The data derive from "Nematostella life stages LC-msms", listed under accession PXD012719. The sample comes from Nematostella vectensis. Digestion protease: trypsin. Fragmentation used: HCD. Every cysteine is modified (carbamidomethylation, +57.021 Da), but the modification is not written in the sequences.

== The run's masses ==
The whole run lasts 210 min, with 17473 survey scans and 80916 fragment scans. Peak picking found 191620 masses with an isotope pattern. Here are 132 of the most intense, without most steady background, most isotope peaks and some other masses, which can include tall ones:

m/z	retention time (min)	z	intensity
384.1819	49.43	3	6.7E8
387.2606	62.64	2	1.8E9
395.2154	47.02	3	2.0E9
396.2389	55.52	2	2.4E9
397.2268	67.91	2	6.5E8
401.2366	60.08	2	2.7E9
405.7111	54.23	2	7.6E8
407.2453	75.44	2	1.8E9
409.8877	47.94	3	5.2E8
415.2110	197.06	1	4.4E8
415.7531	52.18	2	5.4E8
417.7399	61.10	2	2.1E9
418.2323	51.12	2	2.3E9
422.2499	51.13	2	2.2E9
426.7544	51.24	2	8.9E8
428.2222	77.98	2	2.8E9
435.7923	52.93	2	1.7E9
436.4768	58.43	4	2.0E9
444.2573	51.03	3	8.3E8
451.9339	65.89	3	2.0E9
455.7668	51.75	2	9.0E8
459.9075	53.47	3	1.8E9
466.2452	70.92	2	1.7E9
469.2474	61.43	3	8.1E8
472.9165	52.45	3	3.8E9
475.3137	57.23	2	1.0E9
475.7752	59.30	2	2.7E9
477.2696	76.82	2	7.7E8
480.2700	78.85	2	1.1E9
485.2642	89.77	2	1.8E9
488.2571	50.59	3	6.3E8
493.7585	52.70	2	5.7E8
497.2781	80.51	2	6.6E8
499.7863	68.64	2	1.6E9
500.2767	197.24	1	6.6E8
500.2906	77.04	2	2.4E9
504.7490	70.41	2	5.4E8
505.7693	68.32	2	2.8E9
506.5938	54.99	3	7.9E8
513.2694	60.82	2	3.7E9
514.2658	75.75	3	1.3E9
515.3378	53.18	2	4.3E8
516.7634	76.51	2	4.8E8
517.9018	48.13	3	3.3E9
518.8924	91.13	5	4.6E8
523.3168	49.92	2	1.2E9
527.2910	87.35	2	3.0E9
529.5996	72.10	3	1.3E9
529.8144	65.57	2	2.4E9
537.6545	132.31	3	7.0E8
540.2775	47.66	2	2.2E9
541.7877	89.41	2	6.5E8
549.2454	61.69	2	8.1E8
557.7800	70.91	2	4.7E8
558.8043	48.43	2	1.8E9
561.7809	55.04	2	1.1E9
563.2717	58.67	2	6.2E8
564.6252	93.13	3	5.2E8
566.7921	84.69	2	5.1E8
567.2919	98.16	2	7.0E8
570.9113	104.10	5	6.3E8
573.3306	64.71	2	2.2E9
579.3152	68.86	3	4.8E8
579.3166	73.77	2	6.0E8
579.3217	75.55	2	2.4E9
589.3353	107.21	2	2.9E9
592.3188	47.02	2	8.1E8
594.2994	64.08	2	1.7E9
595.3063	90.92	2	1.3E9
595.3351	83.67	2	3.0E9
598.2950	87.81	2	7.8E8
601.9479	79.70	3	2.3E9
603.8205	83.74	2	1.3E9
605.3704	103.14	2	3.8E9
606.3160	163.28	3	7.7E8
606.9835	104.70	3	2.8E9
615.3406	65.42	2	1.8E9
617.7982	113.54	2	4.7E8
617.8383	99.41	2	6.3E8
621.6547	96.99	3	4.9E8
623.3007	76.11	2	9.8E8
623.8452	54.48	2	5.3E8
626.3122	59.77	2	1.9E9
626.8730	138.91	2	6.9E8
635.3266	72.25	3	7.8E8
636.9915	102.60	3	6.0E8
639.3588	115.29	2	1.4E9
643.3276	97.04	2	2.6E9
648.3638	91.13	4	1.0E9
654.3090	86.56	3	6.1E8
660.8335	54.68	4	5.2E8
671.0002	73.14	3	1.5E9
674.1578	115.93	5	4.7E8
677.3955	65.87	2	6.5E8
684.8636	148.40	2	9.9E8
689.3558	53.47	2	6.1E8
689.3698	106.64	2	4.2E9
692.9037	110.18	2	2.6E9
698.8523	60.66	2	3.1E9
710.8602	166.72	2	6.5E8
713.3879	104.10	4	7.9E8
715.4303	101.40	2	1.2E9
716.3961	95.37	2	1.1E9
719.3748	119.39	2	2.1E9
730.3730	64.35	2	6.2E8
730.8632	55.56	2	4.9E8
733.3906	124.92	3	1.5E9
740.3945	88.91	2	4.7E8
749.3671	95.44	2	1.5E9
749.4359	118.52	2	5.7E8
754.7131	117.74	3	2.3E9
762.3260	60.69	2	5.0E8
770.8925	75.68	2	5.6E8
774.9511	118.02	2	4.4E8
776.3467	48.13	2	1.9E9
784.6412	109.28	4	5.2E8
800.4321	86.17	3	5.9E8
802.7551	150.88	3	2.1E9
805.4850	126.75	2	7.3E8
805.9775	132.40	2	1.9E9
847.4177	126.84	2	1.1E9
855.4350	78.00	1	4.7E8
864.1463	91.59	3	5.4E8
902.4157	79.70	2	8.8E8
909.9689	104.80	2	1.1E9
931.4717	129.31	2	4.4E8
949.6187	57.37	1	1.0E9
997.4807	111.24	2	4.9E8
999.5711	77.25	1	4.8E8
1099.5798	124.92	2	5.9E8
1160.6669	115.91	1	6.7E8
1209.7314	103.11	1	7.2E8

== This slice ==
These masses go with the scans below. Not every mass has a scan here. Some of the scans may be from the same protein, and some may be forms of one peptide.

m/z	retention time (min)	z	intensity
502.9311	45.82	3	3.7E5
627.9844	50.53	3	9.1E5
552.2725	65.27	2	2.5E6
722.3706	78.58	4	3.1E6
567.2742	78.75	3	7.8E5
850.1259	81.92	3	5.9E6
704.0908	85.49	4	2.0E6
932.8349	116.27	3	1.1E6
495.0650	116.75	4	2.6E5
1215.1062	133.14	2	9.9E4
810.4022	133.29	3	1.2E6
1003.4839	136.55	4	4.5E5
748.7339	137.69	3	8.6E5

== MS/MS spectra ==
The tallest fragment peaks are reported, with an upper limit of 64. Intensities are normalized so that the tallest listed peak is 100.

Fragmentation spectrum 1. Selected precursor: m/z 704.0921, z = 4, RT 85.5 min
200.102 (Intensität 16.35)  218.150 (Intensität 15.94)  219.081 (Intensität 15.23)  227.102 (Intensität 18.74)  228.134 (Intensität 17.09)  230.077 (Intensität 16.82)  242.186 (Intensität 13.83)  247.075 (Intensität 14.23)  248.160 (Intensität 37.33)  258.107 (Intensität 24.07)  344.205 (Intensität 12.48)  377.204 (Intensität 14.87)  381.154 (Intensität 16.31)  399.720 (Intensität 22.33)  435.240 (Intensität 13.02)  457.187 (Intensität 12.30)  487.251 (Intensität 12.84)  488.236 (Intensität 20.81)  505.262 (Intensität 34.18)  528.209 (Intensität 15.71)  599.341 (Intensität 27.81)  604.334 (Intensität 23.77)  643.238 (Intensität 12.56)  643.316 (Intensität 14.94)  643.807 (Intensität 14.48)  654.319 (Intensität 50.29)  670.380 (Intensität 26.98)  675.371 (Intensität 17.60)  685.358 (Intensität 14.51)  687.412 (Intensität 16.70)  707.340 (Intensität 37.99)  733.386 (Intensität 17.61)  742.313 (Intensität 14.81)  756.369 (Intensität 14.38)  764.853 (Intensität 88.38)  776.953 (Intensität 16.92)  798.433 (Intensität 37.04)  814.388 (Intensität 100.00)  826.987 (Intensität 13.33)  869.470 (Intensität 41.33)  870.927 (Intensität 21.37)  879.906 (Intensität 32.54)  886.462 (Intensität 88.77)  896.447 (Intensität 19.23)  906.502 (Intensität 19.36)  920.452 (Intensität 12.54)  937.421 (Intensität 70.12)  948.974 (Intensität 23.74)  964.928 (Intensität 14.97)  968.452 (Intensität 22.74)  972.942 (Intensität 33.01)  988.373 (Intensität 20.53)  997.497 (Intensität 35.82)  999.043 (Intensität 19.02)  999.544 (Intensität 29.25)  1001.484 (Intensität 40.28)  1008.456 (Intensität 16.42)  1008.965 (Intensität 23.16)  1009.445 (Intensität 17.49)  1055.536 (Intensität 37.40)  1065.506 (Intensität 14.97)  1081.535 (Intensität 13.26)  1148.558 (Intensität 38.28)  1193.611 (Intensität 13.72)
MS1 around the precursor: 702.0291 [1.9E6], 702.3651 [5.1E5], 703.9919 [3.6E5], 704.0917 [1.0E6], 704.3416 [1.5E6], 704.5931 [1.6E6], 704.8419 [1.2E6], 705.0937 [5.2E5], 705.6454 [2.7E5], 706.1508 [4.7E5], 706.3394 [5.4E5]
Proposed peptides:
1. LKELDAQAADMVDAGHFDPNAVQETK (99%)
Peak labels:
200.102 (Intensität 16.35) [internal-AQ]  218.150 (Intensität 15.94) [?]  219.081 (Intensität 15.23) [internal-DM-28]  227.102 (Intensität 18.74) [?]  228.134 (Intensität 17.09) [internal-VQ]  230.077 (Intensität 16.82) [?]  242.186 (Intensität 13.83) [b2]  247.075 (Intensität 14.23) [internal-DM]  248.160 (Intensität 37.33) [y2]  258.107 (Intensität 24.07) [internal-QE]  344.205 (Intensität 12.48) [?]  377.204 (Intensität 14.87) [y3]  381.154 (Intensität 16.31) [internal-DAGH]  399.720 (Intensität 22.33) [b7^2]  435.240 (Intensität 13.02) [b8^2]  457.187 (Intensität 12.30) [?]  487.251 (Intensität 12.84) [y4-18]  488.236 (Intensität 20.81) [y4-17]  505.262 (Intensität 34.18) [y4]  528.209 (Intensität 15.71) [?]  599.341 (Intensität 27.81) [b5]  604.334 (Intensität 23.77) [y5]  643.238 (Intensität 12.56) [?]  643.316 (Intensität 14.94) [?]  643.807 (Intensität 14.48) [?]  654.319 (Intensität 50.29) [?]  670.380 (Intensität 26.98) [b6]  675.371 (Intensität 17.60) [y6]  685.358 (Intensität 14.51) [?]  687.412 (Intensität 16.70) [?]  707.340 (Intensität 37.99) [y13^2]  733.386 (Intensität 17.61) [?]  742.313 (Intensität 14.81) [?]  756.369 (Intensität 14.38) [?]  764.853 (Intensität 88.38) [y14^2]  776.953 (Intensität 16.92) [?]  798.433 (Intensität 37.04) [b7]  814.388 (Intensität 100.00) [y15^2]  826.987 (Intensität 13.33) [?]  869.470 (Intensität 41.33) [b8]  870.927 (Intensität 21.37) [?]  879.906 (Intensität 32.54) [y16^2]  886.462 (Intensität 88.77) [y8]  896.447 (Intensität 19.23) [?]  906.502 (Intensität 19.36) [?]  920.452 (Intensität 12.54) [?]  937.421 (Intensität 70.12) [y17^2]  948.974 (Intensität 23.74) [?]  964.928 (Intensität 14.97) [?]  968.452 (Intensität 22.74) [?]  972.942 (Intensität 33.01) [y18^2]  988.373 (Intensität 20.53) [?]  997.497 (Intensität 35.82) [?]  999.043 (Intensität 19.02) [?]  999.544 (Intensität 29.25) [?]  1001.484 (Intensität 40.28) [y9]  1008.456 (Intensität 16.42) [y19^2]  1008.965 (Intensität 23.16) [y19^2 iso1]  1009.445 (Intensität 17.49) [?]  1055.536 (Intensität 37.40) [b10]  1065.506 (Intensität 14.97) [?]  1081.535 (Intensität 13.26) [?]  1148.558 (Intensität 38.28) [y10]  1193.611 (Intensität 13.72) [?]

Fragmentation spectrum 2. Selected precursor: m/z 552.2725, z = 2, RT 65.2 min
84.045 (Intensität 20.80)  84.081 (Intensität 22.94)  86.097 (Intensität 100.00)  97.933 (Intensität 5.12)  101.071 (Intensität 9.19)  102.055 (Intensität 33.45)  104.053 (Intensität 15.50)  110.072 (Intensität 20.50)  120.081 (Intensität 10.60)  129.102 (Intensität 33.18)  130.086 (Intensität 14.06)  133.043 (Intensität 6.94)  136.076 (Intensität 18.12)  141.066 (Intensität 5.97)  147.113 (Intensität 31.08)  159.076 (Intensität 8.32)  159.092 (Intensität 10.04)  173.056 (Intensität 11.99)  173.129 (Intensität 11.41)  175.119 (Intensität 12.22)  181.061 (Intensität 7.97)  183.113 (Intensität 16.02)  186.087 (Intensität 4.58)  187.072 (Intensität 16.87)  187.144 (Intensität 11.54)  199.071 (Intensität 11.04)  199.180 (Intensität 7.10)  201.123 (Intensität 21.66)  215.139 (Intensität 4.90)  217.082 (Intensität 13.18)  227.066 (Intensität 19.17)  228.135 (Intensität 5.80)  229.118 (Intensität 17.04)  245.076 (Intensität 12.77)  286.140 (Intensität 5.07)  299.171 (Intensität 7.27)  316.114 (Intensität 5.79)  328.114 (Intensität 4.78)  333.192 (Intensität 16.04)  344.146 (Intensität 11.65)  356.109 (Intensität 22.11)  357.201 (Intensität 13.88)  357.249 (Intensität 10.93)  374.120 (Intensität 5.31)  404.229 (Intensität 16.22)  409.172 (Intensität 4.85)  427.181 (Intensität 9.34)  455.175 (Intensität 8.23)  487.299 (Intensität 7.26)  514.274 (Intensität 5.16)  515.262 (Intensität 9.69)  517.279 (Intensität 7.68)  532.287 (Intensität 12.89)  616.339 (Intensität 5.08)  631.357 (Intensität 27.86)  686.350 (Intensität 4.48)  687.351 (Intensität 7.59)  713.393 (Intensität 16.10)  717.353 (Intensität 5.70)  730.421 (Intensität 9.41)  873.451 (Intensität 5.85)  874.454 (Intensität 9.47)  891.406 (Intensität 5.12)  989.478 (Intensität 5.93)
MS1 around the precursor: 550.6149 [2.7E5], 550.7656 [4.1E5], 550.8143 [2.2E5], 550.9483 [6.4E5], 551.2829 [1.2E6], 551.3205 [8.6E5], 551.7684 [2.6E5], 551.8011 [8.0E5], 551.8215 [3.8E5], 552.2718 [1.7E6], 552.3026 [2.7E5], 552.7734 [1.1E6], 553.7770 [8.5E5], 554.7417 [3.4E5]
Proposed peptides:
1. EDEVVQAWK (99%)
Peak labels:
84.045 (Intensität 20.80) [E-18 immonium]  84.081 (Intensität 22.94) [K-17 immonium]  86.097 (Intensität 100.00) [?]  97.933 (Intensität 5.12) [?]  101.071 (Intensität 9.19) [Q immonium]  102.055 (Intensität 33.45) [a1]  104.053 (Intensität 15.50) [?]  110.072 (Intensität 20.50) [?]  120.081 (Intensität 10.60) [?]  129.102 (Intensität 33.18) [y1-18]  130.086 (Intensität 14.06) [y1-17]  133.043 (Intensität 6.94) [?]  136.076 (Intensität 18.12) [?]  141.066 (Intensität 5.97) [?]  147.113 (Intensität 31.08) [y1]  159.076 (Intensität 8.32) [?]  159.092 (Intensität 10.04) [W immonium]  173.056 (Intensität 11.99) [?]  173.129 (Intensität 11.41) [?]  175.119 (Intensität 12.22) [?]  181.061 (Intensität 7.97) [?]  183.113 (Intensität 16.02) [?]  186.087 (Intensität 4.58) [?]  187.072 (Intensität 16.87) [?]  187.144 (Intensität 11.54) [?]  199.071 (Intensität 11.04) [?]  199.180 (Intensität 7.10) [?]  201.123 (Intensität 21.66) [?]  215.139 (Intensität 4.90) [?]  217.082 (Intensität 13.18) [a2]  227.066 (Intensität 19.17) [b2-18]  228.135 (Intensität 5.80) [?]  229.118 (Intensität 17.04) [?]  245.076 (Intensität 12.77) [b2]  286.140 (Intensität 5.07) [?]  299.171 (Intensität 7.27) [internal-VQA]  316.114 (Intensität 5.79) [?]  328.114 (Intensität 4.78) [?]  333.192 (Intensität 16.04) [y2]  344.146 (Intensität 11.65) [internal-DEV]  356.109 (Intensität 22.11) [b3-18]  357.201 (Intensität 13.88) [y6-17^2]  357.249 (Intensität 10.93) [?]  374.120 (Intensität 5.31) [b3]  404.229 (Intensität 16.22) [y3]  409.172 (Intensität 4.85) [?]  427.181 (Intensität 9.34) [?]  455.175 (Intensität 8.23) [b4-18]  487.299 (Intensität 7.26) [?]  514.274 (Intensität 5.16) [y4-18]  515.262 (Intensität 9.69) [y4-17]  517.279 (Intensität 7.68) [?]  532.287 (Intensität 12.89) [y4]  616.339 (Intensität 5.08) [?]  631.357 (Intensität 27.86) [y5]  686.350 (Intensität 4.48) [?]  687.351 (Intensität 7.59) [?]  713.393 (Intensität 16.10) [y6-17]  717.353 (Intensität 5.70) [?]  730.421 (Intensität 9.41) [y6]  873.451 (Intensität 5.85) [?]  874.454 (Intensität 9.47) [?]  891.406 (Intensität 5.12) [?]  989.478 (Intensität 5.93) [?]

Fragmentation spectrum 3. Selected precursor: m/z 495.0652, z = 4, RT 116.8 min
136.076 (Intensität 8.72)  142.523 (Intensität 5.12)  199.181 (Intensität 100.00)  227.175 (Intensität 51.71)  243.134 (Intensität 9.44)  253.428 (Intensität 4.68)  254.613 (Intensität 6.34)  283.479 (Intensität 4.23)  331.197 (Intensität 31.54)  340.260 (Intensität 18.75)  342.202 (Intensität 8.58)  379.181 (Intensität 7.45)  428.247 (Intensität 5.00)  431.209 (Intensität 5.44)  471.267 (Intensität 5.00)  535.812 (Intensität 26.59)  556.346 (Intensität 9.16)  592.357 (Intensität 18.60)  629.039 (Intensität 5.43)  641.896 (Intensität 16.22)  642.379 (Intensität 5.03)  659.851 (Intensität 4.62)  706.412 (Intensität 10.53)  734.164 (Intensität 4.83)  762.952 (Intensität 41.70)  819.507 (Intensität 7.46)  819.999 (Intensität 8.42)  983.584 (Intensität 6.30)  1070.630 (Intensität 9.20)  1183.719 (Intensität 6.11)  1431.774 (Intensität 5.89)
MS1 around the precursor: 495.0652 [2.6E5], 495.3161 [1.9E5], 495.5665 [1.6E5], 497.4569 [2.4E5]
Proposed peptides:
1. LILLLEVLSGEKLPKPSK (99%)
Peak labels:
136.076 (Intensität 8.72) [?]  142.523 (Intensität 5.12) [?]  199.181 (Intensität 100.00) [a2]  227.175 (Intensität 51.71) [b2]  243.134 (Intensität 9.44) [internal-LE]  253.428 (Intensität 4.68) [?]  254.613 (Intensität 6.34) [?]  283.479 (Intensität 4.23) [?]  331.197 (Intensität 31.54) [y3]  340.260 (Intensität 18.75) [b3]  342.202 (Intensität 8.58) [internal-LEV]  379.181 (Intensität 7.45) [?]  428.247 (Intensität 5.00) [?]  431.209 (Intensität 5.44) [?]  471.267 (Intensität 5.00) [?]  535.812 (Intensität 26.59) [y10^2]  556.346 (Intensität 9.16) [y5]  592.357 (Intensität 18.60) [y11^2]  629.039 (Intensität 5.43) [?]  641.896 (Intensität 16.22) [y12^2]  642.379 (Intensität 5.03) [?]  659.851 (Intensität 4.62) [?]  706.412 (Intensität 10.53) [y13^2]  734.164 (Intensität 4.83) [?]  762.952 (Intensität 41.70) [y14^2]  819.507 (Intensität 7.46) [y15^2]  819.999 (Intensität 8.42) [?]  983.584 (Intensität 6.30) [y9]  1070.630 (Intensität 9.20) [y10]  1183.719 (Intensität 6.11) [y11]  1431.774 (Intensität 5.89) [?]

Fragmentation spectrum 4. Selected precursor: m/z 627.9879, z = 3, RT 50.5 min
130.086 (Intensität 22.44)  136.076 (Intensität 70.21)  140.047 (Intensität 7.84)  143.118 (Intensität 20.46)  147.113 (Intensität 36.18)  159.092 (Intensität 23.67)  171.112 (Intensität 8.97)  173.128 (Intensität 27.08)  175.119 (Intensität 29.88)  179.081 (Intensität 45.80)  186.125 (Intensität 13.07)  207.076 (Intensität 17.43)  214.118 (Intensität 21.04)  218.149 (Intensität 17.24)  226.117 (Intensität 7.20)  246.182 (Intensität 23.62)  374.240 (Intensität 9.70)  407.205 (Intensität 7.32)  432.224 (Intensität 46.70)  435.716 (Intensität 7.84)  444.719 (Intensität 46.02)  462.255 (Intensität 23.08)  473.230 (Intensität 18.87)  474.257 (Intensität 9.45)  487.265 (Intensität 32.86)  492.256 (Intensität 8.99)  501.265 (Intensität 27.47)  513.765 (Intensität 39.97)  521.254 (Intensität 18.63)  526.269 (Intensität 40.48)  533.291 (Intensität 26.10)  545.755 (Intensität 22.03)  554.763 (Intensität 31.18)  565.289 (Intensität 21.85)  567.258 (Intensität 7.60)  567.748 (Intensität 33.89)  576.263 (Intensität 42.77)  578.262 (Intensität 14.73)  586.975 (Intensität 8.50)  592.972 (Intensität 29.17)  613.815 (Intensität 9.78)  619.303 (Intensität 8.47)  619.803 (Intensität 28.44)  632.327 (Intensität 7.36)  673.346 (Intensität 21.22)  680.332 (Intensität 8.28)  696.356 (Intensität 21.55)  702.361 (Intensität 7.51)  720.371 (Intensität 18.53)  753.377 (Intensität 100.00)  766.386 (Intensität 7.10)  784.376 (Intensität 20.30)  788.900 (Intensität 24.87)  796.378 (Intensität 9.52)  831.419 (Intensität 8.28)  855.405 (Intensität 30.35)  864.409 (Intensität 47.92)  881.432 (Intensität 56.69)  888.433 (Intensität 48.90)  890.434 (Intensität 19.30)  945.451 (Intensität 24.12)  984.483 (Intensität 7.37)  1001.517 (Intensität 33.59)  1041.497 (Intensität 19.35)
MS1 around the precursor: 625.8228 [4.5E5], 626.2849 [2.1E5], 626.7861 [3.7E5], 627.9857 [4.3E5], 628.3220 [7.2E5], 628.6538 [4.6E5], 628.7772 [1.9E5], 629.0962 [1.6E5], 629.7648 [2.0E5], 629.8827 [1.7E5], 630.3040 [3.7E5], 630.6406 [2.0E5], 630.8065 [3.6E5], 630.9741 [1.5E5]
Proposed peptides:
1. KHHAVEEGIQGYASEVK (99%)
Peak labels:
130.086 (Intensität 22.44) [y1-17]  136.076 (Intensität 70.21) [Y immonium]  140.047 (Intensität 7.84) [?]  143.118 (Intensität 20.46) [internal-AV-28]  147.113 (Intensität 36.18) [y1]  159.092 (Intensität 23.67) [?]  171.112 (Intensität 8.97) [internal-AV]  173.128 (Intensität 27.08) [?]  175.119 (Intensität 29.88) [?]  179.081 (Intensität 45.80) [?]  186.125 (Intensität 13.07) [?]  207.076 (Intensität 17.43) [?]  214.118 (Intensität 21.04) [?]  218.149 (Intensität 17.24) [?]  226.117 (Intensität 7.20) [?]  246.182 (Intensität 23.62) [y2]  374.240 (Intensität 9.70) [?]  407.205 (Intensität 7.32) [b7-18^2]  432.224 (Intensität 46.70) [?]  435.716 (Intensität 7.84) [b8-18^2]  444.719 (Intensität 46.02) [b8^2]  462.255 (Intensität 23.08) [y4]  473.230 (Intensität 18.87) [?]  474.257 (Intensität 9.45) [b4]  487.265 (Intensität 32.86) [?]  492.256 (Intensität 8.99) [b9-18^2]  501.265 (Intensität 27.47) [b9^2]  513.765 (Intensität 39.97) [?]  521.254 (Intensität 18.63) [?]  526.269 (Intensität 40.48) [y10^2]  533.291 (Intensität 26.10) [y5]  545.755 (Intensität 22.03) [?]  554.763 (Intensität 31.18) [?]  565.289 (Intensität 21.85) [b10^2]  567.258 (Intensität 7.60) [?]  567.748 (Intensität 33.89) [?]  576.263 (Intensität 42.77) [?]  578.262 (Intensität 14.73) [?]  586.975 (Intensität 8.50) [?]  592.972 (Intensität 29.17) [?]  613.815 (Intensität 9.78) [?]  619.303 (Intensität 8.47) [?]  619.803 (Intensität 28.44) [?]  632.327 (Intensität 7.36) [?]  673.346 (Intensität 21.22) [?]  680.332 (Intensität 8.28) [?]  696.356 (Intensität 21.55) [y6]  702.361 (Intensität 7.51) [b6]  720.371 (Intensität 18.53) [?]  753.377 (Intensität 100.00) [y7]  766.386 (Intensität 7.10) [?]  784.376 (Intensität 20.30) [?]  788.900 (Intensität 24.87) [?]  796.378 (Intensität 9.52) [?]  831.419 (Intensität 8.28) [b7]  855.405 (Intensität 30.35) [?]  864.409 (Intensität 47.92) [y8-17]  881.432 (Intensität 56.69) [y8]  888.433 (Intensität 48.90) [b8]  890.434 (Intensität 19.30) [?]  945.451 (Intensität 24.12) [?]  984.483 (Intensität 7.37) [b9-17]  1001.517 (Intensität 33.59) [b9]  1041.497 (Intensität 19.35) [?]

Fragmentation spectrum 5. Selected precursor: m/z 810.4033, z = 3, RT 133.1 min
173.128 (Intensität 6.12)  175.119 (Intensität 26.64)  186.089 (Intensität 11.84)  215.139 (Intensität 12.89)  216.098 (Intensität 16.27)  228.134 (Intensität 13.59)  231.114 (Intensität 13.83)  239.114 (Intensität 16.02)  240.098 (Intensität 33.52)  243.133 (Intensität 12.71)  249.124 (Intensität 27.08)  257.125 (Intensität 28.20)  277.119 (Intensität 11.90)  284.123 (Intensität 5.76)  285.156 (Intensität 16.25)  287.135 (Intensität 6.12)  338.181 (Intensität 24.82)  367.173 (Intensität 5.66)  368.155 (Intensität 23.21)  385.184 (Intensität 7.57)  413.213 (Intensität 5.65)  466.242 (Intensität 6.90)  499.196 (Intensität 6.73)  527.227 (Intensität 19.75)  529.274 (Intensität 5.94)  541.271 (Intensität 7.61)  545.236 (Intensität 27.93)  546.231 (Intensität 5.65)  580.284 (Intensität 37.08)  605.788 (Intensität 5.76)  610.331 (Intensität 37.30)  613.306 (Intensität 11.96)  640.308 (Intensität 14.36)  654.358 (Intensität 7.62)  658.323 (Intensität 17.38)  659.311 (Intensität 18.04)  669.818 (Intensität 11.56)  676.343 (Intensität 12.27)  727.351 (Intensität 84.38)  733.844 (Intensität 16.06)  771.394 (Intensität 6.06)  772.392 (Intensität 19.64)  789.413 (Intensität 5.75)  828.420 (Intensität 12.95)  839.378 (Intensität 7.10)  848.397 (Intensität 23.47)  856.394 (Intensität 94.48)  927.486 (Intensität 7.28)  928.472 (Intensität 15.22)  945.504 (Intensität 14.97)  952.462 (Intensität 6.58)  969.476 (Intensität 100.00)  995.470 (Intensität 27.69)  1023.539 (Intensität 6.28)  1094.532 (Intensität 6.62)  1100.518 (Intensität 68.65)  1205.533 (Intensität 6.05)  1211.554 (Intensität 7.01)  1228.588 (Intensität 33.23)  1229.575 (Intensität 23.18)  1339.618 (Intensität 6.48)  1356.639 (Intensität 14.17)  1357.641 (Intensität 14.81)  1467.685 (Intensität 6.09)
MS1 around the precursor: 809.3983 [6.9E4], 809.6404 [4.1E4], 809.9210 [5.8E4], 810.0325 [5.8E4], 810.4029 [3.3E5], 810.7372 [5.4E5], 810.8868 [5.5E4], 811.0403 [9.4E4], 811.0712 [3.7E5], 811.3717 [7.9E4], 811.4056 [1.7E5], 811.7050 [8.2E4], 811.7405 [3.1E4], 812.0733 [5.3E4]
Proposed peptides:
1. EFANTLLGVQQQMLEFNQYR (99%)
Peak labels:
173.128 (Intensität 6.12) [?]  175.119 (Intensität 26.64) [y1]  186.089 (Intensität 11.84) [internal-AN]  215.139 (Intensität 12.89) [internal-TL]  216.098 (Intensität 16.27) [internal-NT]  228.134 (Intensität 13.59) [internal-VQ]  231.114 (Intensität 13.83) [?]  239.114 (Intensität 16.02) [?]  240.098 (Intensität 33.52) [?]  243.133 (Intensität 12.71) [internal-LE]  249.124 (Intensität 27.08) [a2]  257.125 (Intensität 28.20) [internal-QQ]  277.119 (Intensität 11.90) [b2]  284.123 (Intensität 5.76) [?]  285.156 (Intensität 16.25) [internal-GVQ]  287.135 (Intensität 6.12) [internal-ANT]  338.181 (Intensität 24.82) [y2]  367.173 (Intensität 5.66) [?]  368.155 (Intensität 23.21) [?]  385.184 (Intensität 7.57) [internal-QQQ]  413.213 (Intensität 5.65) [internal-GVQQ]  466.242 (Intensität 6.90) [y3]  499.196 (Intensität 6.73) [?]  527.227 (Intensität 19.75) [?]  529.274 (Intensität 5.94) [?]  541.271 (Intensität 7.61) [?]  545.236 (Intensität 27.93) [b5-18]  546.231 (Intensität 5.65) [?]  580.284 (Intensität 37.08) [y4]  605.788 (Intensität 5.76) [y9-18^2]  610.331 (Intensität 37.30) [?]  613.306 (Intensität 11.96) [?]  640.308 (Intensität 14.36) [?]  654.358 (Intensität 7.62) [?]  658.323 (Intensität 17.38) [b6-18]  659.311 (Intensität 18.04) [?]  669.818 (Intensität 11.56) [y10-18^2]  676.343 (Intensität 12.27) [?]  727.351 (Intensität 84.38) [y5]  733.844 (Intensität 16.06) [y11-18^2]  771.394 (Intensität 6.06) [?]  772.392 (Intensität 19.64) [b7-17]  789.413 (Intensität 5.75) [b7]  828.420 (Intensität 12.95) [b8-18]  839.378 (Intensität 7.10) [?]  848.397 (Intensität 23.47) [?]  856.394 (Intensität 94.48) [y6]  927.486 (Intensität 7.28) [b9-18]  928.472 (Intensität 15.22) [b9-17]  945.504 (Intensität 14.97) [b9]  952.462 (Intensität 6.58) [?]  969.476 (Intensität 100.00) [y7]  995.470 (Intensität 27.69) [?]  1023.539 (Intensität 6.28) [?]  1094.532 (Intensität 6.62) [?]  1100.518 (Intensität 68.65) [y8]  1205.533 (Intensität 6.05) [?]  1211.554 (Intensität 7.01) [y9-17]  1228.588 (Intensität 33.23) [y9]  1229.575 (Intensität 23.18) [?]  1339.618 (Intensität 6.48) [y10-17]  1356.639 (Intensität 14.17) [y10]  1357.641 (Intensität 14.81) [y10 iso1]  1467.685 (Intensität 6.09) [?]

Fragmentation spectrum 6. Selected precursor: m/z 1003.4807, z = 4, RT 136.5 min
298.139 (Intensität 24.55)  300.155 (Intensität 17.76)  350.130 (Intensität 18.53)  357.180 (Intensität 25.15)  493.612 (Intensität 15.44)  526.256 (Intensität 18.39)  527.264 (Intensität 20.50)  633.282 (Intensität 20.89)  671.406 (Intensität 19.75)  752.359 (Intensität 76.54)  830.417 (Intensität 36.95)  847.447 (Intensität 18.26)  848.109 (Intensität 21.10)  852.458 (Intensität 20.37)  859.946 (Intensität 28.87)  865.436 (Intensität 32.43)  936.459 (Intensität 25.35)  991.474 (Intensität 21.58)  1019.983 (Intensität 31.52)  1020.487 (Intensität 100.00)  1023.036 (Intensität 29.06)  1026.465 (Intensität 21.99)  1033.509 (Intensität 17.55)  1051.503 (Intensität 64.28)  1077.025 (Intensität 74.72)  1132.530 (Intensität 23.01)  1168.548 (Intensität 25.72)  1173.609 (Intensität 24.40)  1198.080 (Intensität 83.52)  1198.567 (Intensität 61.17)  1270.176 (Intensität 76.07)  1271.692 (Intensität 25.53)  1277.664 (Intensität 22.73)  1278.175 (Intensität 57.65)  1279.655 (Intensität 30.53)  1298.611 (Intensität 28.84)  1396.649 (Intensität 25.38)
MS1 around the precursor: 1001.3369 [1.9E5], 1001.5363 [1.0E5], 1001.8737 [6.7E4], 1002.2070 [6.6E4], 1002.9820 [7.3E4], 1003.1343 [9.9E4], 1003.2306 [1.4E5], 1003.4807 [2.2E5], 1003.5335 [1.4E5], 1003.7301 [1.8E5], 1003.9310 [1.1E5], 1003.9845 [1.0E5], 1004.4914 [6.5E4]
Proposed peptides:
1. HETLEAAIADYAETVNELGETANGLVESNHPESEQIK at M+2 (50%)
2. HETLEAAIADYAETVNELGETAN[Deamidated]GLVESNHPESEQIK at M+1 (30%)
3. HETLEAAIADYAETVN[Deamidated]ELGETANGLVESNHPESEQIK at M+1 (10%)
The 1 Da shift has two readings: isotope or deamidation.
Peak labels for the first candidate:
298.139 (Intensität 24.55) [?]  300.155 (Intensität 17.76) [internal-IAD]  350.130 (Intensität 18.53) [internal-ADY]  357.180 (Intensität 25.15) [?]  493.612 (Intensität 15.44) [?]  526.256 (Intensität 18.39) [b10^2]  527.264 (Intensität 20.50) [?]  633.282 (Intensität 20.89) [?]  671.406 (Intensität 19.75) [?]  752.359 (Intensität 76.54) [b7]  830.417 (Intensität 36.95) [y7]  847.447 (Intensität 18.26) [b8-18]  848.109 (Intensität 21.10) [?]  852.458 (Intensität 20.37) [?]  859.946 (Intensität 28.87) [?]  865.436 (Intensität 32.43) [b8]  936.459 (Intensität 25.35) [?]  991.474 (Intensität 21.58) [y18^2]  1019.983 (Intensität 31.52) [y19^2]  1020.487 (Intensität 100.00) [y19^2 iso1]  1023.036 (Intensität 29.06) [?]  1026.465 (Intensität 21.99) [?]  1033.509 (Intensität 17.55) [b10-18]  1051.503 (Intensität 64.28) [b10]  1077.025 (Intensität 74.72) [?]  1132.530 (Intensität 23.01) [y21-17^2]  1168.548 (Intensität 25.72) [y10]  1173.609 (Intensität 24.40) [?]  1198.080 (Intensität 83.52) [y22^2]  1198.567 (Intensität 61.17) [?]  1270.176 (Intensität 76.07) [?]  1271.692 (Intensität 25.53) [?]  1277.664 (Intensität 22.73) [?]  1278.175 (Intensität 57.65) [?]  1279.655 (Intensität 30.53) [?]  1298.611 (Intensität 28.84) [b25-17^2]  1396.649 (Intensität 25.38) [y12]

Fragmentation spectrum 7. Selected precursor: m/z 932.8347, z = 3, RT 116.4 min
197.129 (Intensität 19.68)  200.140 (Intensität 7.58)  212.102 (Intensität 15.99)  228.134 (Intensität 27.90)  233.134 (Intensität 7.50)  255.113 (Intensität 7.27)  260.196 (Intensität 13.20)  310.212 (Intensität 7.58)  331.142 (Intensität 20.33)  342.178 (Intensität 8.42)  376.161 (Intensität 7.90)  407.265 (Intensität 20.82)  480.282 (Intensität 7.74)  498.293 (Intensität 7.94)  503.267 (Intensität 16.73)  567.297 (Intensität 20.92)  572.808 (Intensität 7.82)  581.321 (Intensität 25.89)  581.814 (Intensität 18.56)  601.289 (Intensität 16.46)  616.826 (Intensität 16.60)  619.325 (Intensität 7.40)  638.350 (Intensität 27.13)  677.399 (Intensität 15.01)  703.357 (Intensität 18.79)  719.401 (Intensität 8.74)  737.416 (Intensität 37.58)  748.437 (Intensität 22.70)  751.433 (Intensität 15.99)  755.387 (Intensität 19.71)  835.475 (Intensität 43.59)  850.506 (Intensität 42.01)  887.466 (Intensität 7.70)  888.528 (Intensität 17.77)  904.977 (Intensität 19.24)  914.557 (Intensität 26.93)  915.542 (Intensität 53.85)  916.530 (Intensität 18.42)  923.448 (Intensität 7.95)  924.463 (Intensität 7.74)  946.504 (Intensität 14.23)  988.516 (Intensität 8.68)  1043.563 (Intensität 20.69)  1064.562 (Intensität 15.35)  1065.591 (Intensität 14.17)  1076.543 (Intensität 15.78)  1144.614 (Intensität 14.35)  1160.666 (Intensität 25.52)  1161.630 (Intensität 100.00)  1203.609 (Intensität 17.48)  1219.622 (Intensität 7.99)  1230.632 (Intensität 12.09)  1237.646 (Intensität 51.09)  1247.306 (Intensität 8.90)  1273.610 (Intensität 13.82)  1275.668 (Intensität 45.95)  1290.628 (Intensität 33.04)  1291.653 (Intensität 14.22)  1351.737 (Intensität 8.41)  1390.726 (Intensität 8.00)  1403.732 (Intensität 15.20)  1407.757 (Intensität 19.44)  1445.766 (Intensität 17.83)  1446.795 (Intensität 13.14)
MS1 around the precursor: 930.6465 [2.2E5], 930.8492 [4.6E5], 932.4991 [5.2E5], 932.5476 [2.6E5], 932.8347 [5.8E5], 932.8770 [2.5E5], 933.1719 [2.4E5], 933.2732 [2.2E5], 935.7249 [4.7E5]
Proposed peptides: no confident match

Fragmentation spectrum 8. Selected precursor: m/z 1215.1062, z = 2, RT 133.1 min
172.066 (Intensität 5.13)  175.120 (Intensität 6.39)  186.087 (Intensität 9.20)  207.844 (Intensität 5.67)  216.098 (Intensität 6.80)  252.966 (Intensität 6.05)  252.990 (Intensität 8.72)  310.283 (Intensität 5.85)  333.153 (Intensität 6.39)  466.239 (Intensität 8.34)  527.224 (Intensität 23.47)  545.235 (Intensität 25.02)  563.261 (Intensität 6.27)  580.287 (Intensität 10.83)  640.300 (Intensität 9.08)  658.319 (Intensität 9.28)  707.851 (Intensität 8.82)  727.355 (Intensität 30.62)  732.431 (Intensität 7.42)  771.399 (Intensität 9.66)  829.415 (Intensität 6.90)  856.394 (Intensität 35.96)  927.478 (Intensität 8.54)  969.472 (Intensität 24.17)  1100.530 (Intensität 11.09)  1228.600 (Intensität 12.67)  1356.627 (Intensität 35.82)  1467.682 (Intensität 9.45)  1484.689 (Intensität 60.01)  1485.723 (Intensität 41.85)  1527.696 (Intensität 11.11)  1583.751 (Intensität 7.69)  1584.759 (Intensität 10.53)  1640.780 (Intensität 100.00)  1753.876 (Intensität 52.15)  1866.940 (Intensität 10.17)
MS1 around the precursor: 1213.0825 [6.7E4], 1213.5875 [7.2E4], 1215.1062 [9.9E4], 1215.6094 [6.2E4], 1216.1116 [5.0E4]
The same neutral mass as scan 5, in a different charge state and at about the same time. Shared peaks include that scan's y3, y4, y5, y6, y7, y8, y9 and y10.
Proposed peptides:
1. EFANTLLGVQQQMLEFNQYR (90%)
Peak labels:
172.066 (Intensität 5.13) [?]  175.120 (Intensität 6.39) [y1]  186.087 (Intensität 9.20) [internal-AN]  207.844 (Intensität 5.67) [?]  216.098 (Intensität 6.80) [internal-NT]  252.966 (Intensität 6.05) [?]  252.990 (Intensität 8.72) [?]  310.283 (Intensität 5.85) [?]  333.153 (Intensität 6.39) [internal-FAN]  466.239 (Intensität 8.34) [y3]  527.224 (Intensität 23.47) [?]  545.235 (Intensität 25.02) [b5-18]  563.261 (Intensität 6.27) [y4-17]  580.287 (Intensität 10.83) [y4]  640.300 (Intensität 9.08) [?]  658.319 (Intensität 9.28) [b6-18]  707.851 (Intensität 8.82) [?]  727.355 (Intensität 30.62) [y5]  732.431 (Intensität 7.42) [?]  771.399 (Intensität 9.66) [b7-18]  829.415 (Intensität 6.90) [b8-17]  856.394 (Intensität 35.96) [y6]  927.478 (Intensität 8.54) [b9-18]  969.472 (Intensität 24.17) [y7]  1100.530 (Intensität 11.09) [y8]  1228.600 (Intensität 12.67) [y9]  1356.627 (Intensität 35.82) [y10]  1467.682 (Intensität 9.45) [y11-17]  1484.689 (Intensität 60.01) [y11]  1485.723 (Intensität 41.85) [?]  1527.696 (Intensität 11.11) [?]  1583.751 (Intensität 7.69) [y12]  1584.759 (Intensität 10.53) [y12 iso1]  1640.780 (Intensität 100.00) [y13]  1753.876 (Intensität 52.15) [y14]  1866.940 (Intensität 10.17) [y15]

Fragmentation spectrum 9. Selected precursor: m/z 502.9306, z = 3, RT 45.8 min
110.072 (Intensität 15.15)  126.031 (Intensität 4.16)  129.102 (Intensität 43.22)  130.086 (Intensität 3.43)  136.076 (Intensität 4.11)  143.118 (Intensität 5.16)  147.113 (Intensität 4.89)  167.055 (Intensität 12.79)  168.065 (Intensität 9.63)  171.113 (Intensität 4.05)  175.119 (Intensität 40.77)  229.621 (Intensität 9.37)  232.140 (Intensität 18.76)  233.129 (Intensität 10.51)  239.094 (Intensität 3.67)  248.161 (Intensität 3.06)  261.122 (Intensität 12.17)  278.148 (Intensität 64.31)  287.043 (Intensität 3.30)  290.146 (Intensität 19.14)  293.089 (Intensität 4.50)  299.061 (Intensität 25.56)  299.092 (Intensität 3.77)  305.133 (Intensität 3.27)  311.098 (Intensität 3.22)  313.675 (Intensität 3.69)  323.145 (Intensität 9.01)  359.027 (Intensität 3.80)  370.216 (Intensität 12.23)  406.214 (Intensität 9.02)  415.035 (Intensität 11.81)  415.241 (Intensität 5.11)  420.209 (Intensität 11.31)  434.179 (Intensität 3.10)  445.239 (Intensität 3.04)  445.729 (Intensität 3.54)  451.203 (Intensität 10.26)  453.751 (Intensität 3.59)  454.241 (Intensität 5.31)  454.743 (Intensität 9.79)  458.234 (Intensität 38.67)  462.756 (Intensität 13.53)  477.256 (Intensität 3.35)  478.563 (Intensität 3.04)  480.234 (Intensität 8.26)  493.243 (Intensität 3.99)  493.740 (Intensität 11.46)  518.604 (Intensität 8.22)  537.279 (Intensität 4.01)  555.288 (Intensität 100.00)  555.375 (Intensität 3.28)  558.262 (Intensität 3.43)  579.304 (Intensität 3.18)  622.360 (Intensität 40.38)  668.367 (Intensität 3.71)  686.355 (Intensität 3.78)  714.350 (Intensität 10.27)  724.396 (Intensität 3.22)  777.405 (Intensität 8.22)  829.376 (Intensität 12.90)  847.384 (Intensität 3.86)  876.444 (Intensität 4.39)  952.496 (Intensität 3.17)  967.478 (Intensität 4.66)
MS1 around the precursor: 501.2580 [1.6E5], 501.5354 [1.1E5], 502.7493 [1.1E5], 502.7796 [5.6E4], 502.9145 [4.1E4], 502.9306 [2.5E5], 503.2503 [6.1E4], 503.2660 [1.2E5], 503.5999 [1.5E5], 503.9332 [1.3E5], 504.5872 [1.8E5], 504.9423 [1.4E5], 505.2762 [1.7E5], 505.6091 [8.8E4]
Proposed peptides:
1. ANHQKPYIPPEGR (99%)
Peak labels:
110.072 (Intensität 15.15) [H immonium]  126.031 (Intensität 4.16) [?]  129.102 (Intensität 43.22) [?]  130.086 (Intensität 3.43) [?]  136.076 (Intensität 4.11) [Y immonium]  143.118 (Intensität 5.16) [?]  147.113 (Intensität 4.89) [?]  167.055 (Intensität 12.79) [?]  168.065 (Intensität 9.63) [?]  171.113 (Intensität 4.05) [?]  175.119 (Intensität 40.77) [y1]  229.621 (Intensität 9.37) [y4^2]  232.140 (Intensität 18.76) [y2]  233.129 (Intensität 10.51) [internal-PY-28]  239.094 (Intensität 3.67) [?]  248.161 (Intensität 3.06) [?]  261.122 (Intensität 12.17) [internal-PY]  278.148 (Intensität 64.31) [y5^2]  287.043 (Intensität 3.30) [?]  290.146 (Intensität 19.14) [?]  293.089 (Intensität 4.50) [?]  299.061 (Intensität 25.56) [?]  299.092 (Intensität 3.77) [?]  305.133 (Intensität 3.27) [b3-18]  311.098 (Intensität 3.22) [?]  313.675 (Intensität 3.69) [?]  323.145 (Intensität 9.01) [b3]  359.027 (Intensität 3.80) [?]  370.216 (Intensität 12.23) [?]  406.214 (Intensität 9.02) [?]  415.035 (Intensität 11.81) [?]  415.241 (Intensität 5.11) [?]  420.209 (Intensität 11.31) [b7^2]  434.179 (Intensität 3.10) [b4-17]  445.239 (Intensität 3.04) [?]  445.729 (Intensität 3.54) [?]  451.203 (Intensität 10.26) [b4]  453.751 (Intensität 3.59) [?]  454.241 (Intensität 5.31) [?]  454.743 (Intensität 9.79) [?]  458.234 (Intensität 38.67) [y4]  462.756 (Intensität 13.53) [?]  477.256 (Intensität 3.35) [?]  478.563 (Intensität 3.04) [?]  480.234 (Intensität 8.26) [?]  493.243 (Intensität 3.99) [?]  493.740 (Intensität 11.46) [?]  518.604 (Intensität 8.22) [?]  537.279 (Intensität 4.01) [y5-18]  555.288 (Intensität 100.00) [y5]  555.375 (Intensität 3.28) [?]  558.262 (Intensität 3.43) [?]  579.304 (Intensität 3.18) [b5]  622.360 (Intensität 40.38) [?]  668.367 (Intensität 3.71) [y6]  686.355 (Intensität 3.78) [?]  714.350 (Intensität 10.27) [?]  724.396 (Intensität 3.22) [?]  777.405 (Intensität 8.22) [?]  829.376 (Intensität 12.90) [?]  847.384 (Intensität 3.86) [?]  876.444 (Intensität 4.39) [?]  952.496 (Intensität 3.17) [b8]  967.478 (Intensität 4.66) [?]

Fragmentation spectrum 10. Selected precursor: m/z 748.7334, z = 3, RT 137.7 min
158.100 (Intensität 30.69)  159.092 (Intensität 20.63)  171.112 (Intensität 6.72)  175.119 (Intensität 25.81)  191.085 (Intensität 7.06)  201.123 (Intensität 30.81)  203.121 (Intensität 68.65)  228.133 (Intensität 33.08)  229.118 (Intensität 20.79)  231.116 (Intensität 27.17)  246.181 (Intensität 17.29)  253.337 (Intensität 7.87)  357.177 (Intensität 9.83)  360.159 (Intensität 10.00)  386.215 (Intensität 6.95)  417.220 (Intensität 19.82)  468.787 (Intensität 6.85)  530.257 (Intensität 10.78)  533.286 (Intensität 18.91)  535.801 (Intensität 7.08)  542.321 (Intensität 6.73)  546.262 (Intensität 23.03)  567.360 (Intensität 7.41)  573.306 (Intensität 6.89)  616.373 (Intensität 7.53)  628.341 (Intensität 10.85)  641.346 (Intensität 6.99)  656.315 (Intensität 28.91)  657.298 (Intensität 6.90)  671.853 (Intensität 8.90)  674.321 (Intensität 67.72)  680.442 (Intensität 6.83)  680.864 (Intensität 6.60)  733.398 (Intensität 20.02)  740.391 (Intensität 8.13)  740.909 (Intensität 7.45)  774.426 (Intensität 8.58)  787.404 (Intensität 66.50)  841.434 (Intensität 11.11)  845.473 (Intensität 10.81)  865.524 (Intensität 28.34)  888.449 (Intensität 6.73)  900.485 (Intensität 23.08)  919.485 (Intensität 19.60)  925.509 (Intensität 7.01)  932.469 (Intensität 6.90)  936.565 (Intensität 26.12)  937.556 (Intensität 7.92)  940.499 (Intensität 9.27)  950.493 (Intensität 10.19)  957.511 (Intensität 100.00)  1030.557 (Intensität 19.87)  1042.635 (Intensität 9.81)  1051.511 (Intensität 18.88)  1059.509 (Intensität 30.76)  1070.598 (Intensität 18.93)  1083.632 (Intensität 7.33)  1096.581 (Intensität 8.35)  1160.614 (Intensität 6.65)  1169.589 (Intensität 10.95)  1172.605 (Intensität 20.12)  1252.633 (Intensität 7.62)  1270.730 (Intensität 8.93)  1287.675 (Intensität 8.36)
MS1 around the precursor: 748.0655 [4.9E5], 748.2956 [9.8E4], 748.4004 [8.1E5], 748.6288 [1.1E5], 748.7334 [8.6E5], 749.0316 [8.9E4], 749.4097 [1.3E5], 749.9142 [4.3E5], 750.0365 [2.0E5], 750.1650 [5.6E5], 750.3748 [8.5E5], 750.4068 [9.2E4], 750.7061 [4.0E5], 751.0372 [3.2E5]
Proposed peptides:
1. SMDKQALLDGLLGLLQENQR at M+2 (90%)
Peak labels:
158.100 (Intensität 30.69) [?]  159.092 (Intensität 20.63) [?]  171.112 (Intensität 6.72) [internal-GL]  175.119 (Intensität 25.81) [y1]  191.085 (Intensität 7.06) [a2]  201.123 (Intensität 30.81) [internal-LD-28]  203.121 (Intensität 68.65) [?]  228.133 (Intensität 33.08) [?]  229.118 (Intensität 20.79) [internal-LD]  231.116 (Intensität 27.17) [?]  246.181 (Intensität 17.29) [?]  253.337 (Intensität 7.87) [?]  357.177 (Intensität 9.83) [?]  360.159 (Intensität 10.00) [?]  386.215 (Intensität 6.95) [?]  417.220 (Intensität 19.82) [y3]  468.787 (Intensität 6.85) [?]  530.257 (Intensität 10.78) [b10^2]  533.286 (Intensität 18.91) [?]  535.801 (Intensität 7.08) [y9^2]  542.321 (Intensität 6.73) [?]  546.262 (Intensität 23.03) [y4]  567.360 (Intensität 7.41) [?]  573.306 (Intensität 6.89) [?]  616.373 (Intensität 7.53) [?]  628.341 (Intensität 10.85) [?]  641.346 (Intensität 6.99) [?]  656.315 (Intensität 28.91) [y5-18]  657.298 (Intensität 6.90) [y5-17]  671.853 (Intensität 8.90) [b13^2]  674.321 (Intensität 67.72) [y5]  680.442 (Intensität 6.83) [?]  680.864 (Intensität 6.60) [?]  733.398 (Intensität 20.02) [?]  740.391 (Intensität 8.13) [?]  740.909 (Intensität 7.45) [?]  774.426 (Intensität 8.58) [?]  787.404 (Intensität 66.50) [y6]  841.434 (Intensität 11.11) [?]  845.473 (Intensität 10.81) [?]  865.524 (Intensität 28.34) [?]  888.449 (Intensität 6.73) [?]  900.485 (Intensität 23.08) [y7]  919.485 (Intensität 19.60) [?]  925.509 (Intensität 7.01) [?]  932.469 (Intensität 6.90) [?]  936.565 (Intensität 26.12) [?]  937.556 (Intensität 7.92) [?]  940.499 (Intensität 9.27) [?]  950.493 (Intensität 10.19) [?]  957.511 (Intensität 100.00) [y8]  1030.557 (Intensität 19.87) [?]  1042.635 (Intensität 9.81) [?]  1051.511 (Intensität 18.88) [?]  1059.509 (Intensität 30.76) [b10]  1070.598 (Intensität 18.93) [y9]  1083.632 (Intensität 7.33) [?]  1096.581 (Intensität 8.35) [?]  1160.614 (Intensität 6.65) [?]  1169.589 (Intensität 10.95) [?]  1172.605 (Intensität 20.12) [b11]  1252.633 (Intensität 7.62) [?]  1270.730 (Intensität 8.93) [?]  1287.675 (Intensität 8.36) [?]

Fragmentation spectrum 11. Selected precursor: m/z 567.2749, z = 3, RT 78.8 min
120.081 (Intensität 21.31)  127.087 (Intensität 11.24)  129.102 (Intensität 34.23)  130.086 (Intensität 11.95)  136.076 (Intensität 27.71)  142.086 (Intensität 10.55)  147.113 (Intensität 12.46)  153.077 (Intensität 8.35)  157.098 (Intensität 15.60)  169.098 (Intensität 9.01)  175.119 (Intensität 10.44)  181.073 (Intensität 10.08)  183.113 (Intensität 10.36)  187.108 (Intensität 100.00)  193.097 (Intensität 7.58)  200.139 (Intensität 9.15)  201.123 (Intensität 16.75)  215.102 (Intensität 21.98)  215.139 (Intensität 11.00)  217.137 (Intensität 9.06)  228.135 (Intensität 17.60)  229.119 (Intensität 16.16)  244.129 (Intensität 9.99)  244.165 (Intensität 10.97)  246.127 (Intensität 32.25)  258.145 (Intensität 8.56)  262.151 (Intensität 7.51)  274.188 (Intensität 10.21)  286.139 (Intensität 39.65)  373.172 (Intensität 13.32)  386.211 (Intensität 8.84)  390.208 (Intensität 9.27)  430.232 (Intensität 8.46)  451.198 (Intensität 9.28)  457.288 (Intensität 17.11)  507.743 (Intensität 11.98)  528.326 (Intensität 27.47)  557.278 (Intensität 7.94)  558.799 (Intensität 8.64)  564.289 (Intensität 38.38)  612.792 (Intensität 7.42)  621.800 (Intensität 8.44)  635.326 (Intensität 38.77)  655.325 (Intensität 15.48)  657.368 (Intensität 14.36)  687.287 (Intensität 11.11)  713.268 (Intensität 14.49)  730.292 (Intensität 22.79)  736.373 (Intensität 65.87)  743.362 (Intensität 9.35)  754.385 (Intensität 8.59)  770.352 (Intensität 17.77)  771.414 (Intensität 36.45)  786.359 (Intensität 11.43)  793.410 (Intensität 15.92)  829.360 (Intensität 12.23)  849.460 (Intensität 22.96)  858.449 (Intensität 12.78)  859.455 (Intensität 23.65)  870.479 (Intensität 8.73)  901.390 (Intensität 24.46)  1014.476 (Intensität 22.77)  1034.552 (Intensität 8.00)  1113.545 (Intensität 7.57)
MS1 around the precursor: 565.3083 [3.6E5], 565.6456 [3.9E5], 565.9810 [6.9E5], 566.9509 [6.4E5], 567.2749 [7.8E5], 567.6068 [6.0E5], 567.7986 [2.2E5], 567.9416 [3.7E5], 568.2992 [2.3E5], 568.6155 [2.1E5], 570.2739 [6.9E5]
Proposed peptides:
1. DVSGVEVLMDQHQSR (99%)
Peak labels:
120.081 (Intensität 21.31) [?]  127.087 (Intensität 11.24) [?]  129.102 (Intensität 34.23) [?]  130.086 (Intensität 11.95) [?]  136.076 (Intensität 27.71) [?]  142.086 (Intensität 10.55) [?]  147.113 (Intensität 12.46) [?]  153.077 (Intensität 8.35) [?]  157.098 (Intensität 15.60) [?]  169.098 (Intensität 9.01) [?]  175.119 (Intensität 10.44) [y1]  181.073 (Intensität 10.08) [?]  183.113 (Intensität 10.36) [?]  187.108 (Intensität 100.00) [a2]  193.097 (Intensität 7.58) [?]  200.139 (Intensität 9.15) [?]  201.123 (Intensität 16.75) [?]  215.102 (Intensität 21.98) [b2]  215.139 (Intensität 11.00) [?]  217.137 (Intensität 9.06) [?]  228.135 (Intensität 17.60) [?]  229.119 (Intensität 16.16) [?]  244.129 (Intensität 9.99) [internal-VSG]  244.165 (Intensität 10.97) [?]  246.127 (Intensität 32.25) [?]  258.145 (Intensität 8.56) [?]  262.151 (Intensität 7.51) [y2]  274.188 (Intensität 10.21) [?]  286.139 (Intensität 39.65) [?]  373.172 (Intensität 13.32) [internal-SGVE]  386.211 (Intensität 8.84) [?]  390.208 (Intensität 9.27) [y3]  430.232 (Intensität 8.46) [?]  451.198 (Intensität 9.28) [y7^2]  457.288 (Intensität 17.11) [?]  507.743 (Intensität 11.98) [y8^2]  528.326 (Intensität 27.47) [?]  557.278 (Intensität 7.94) [y9^2]  558.799 (Intensität 8.64) [?]  564.289 (Intensität 38.38) [?]  612.792 (Intensität 7.42) [y10-18^2]  621.800 (Intensität 8.44) [y10^2]  635.326 (Intensität 38.77) [?]  655.325 (Intensität 15.48) [y5]  657.368 (Intensität 14.36) [?]  687.287 (Intensität 11.11) [?]  713.268 (Intensität 14.49) [?]  730.292 (Intensität 22.79) [?]  736.373 (Intensität 65.87) [?]  743.362 (Intensität 9.35) [y13^2]  754.385 (Intensität 8.59) [?]  770.352 (Intensität 17.77) [y6]  771.414 (Intensität 36.45) [?]  786.359 (Intensität 11.43) [?]  793.410 (Intensität 15.92) [?]  829.360 (Intensität 12.23) [?]  849.460 (Intensität 22.96) [?]  858.449 (Intensität 12.78) [?]  859.455 (Intensität 23.65) [?]  870.479 (Intensität 8.73) [?]  901.390 (Intensität 24.46) [y7]  1014.476 (Intensität 22.77) [y8]  1034.552 (Intensität 8.00) [?]  1113.545 (Intensität 7.57) [y9]
Looks chimeric with: GDILTAGANFR [z=2] - b3 286.14, y5 564.29, y6 635.33, y7 736.37, y8 849.46

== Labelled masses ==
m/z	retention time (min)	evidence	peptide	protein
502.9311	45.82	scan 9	ANHQKPYIPPEGR	Spectrin beta chain (A7S1C0)
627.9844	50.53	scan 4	KHHAVEEGIQGYASEVK	Spectrin beta chain (A7S1C0)
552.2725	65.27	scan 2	EDEVVQAWK	Spectrin beta chain (A7S1C0)
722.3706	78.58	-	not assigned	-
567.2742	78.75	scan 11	DVSGVEVLMDQHQSR	Spectrin beta chain (A7S1C0)
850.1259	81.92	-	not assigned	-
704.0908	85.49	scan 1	LKELDAQAADMVDAGHFDPNAVQETK	Spectrin beta chain (A7S1C0)
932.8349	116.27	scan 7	not assigned	-
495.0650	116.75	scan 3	LILLLEVLSGEKLPKPSK	Spectrin beta chain (A7S1C0)
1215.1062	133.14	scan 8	EFANTLLGVQQQMLEFNQYR	Spectrin beta chain (A7S1C0)
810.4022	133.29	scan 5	EFANTLLGVQQQMLEFNQYR	Spectrin beta chain (A7S1C0)
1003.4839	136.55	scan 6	HETLEAAIADYAETVNELGETANGLVESNHPESEQIK at M+2 (uncertain)	Spectrin beta chain (A7S1C0)
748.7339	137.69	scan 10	SMDKQALLDGLLGLLQENQR at M+2	Transport and Golgi organization protein 2 homolog (A7SAI6)

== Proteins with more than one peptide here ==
- Scans 1, 2, 3, 4, 5, 6, 8, 9 and 11: 8 peptides of Spectrin beta chain (NEMVEDRAFT_v1g165235, A7S1C0). These scans cover residues 58-75, 298-317, 344-356, 758-774, 1416-1441, 1614-1650, 1866-1874 and 1922-1936 of its 2297 residues.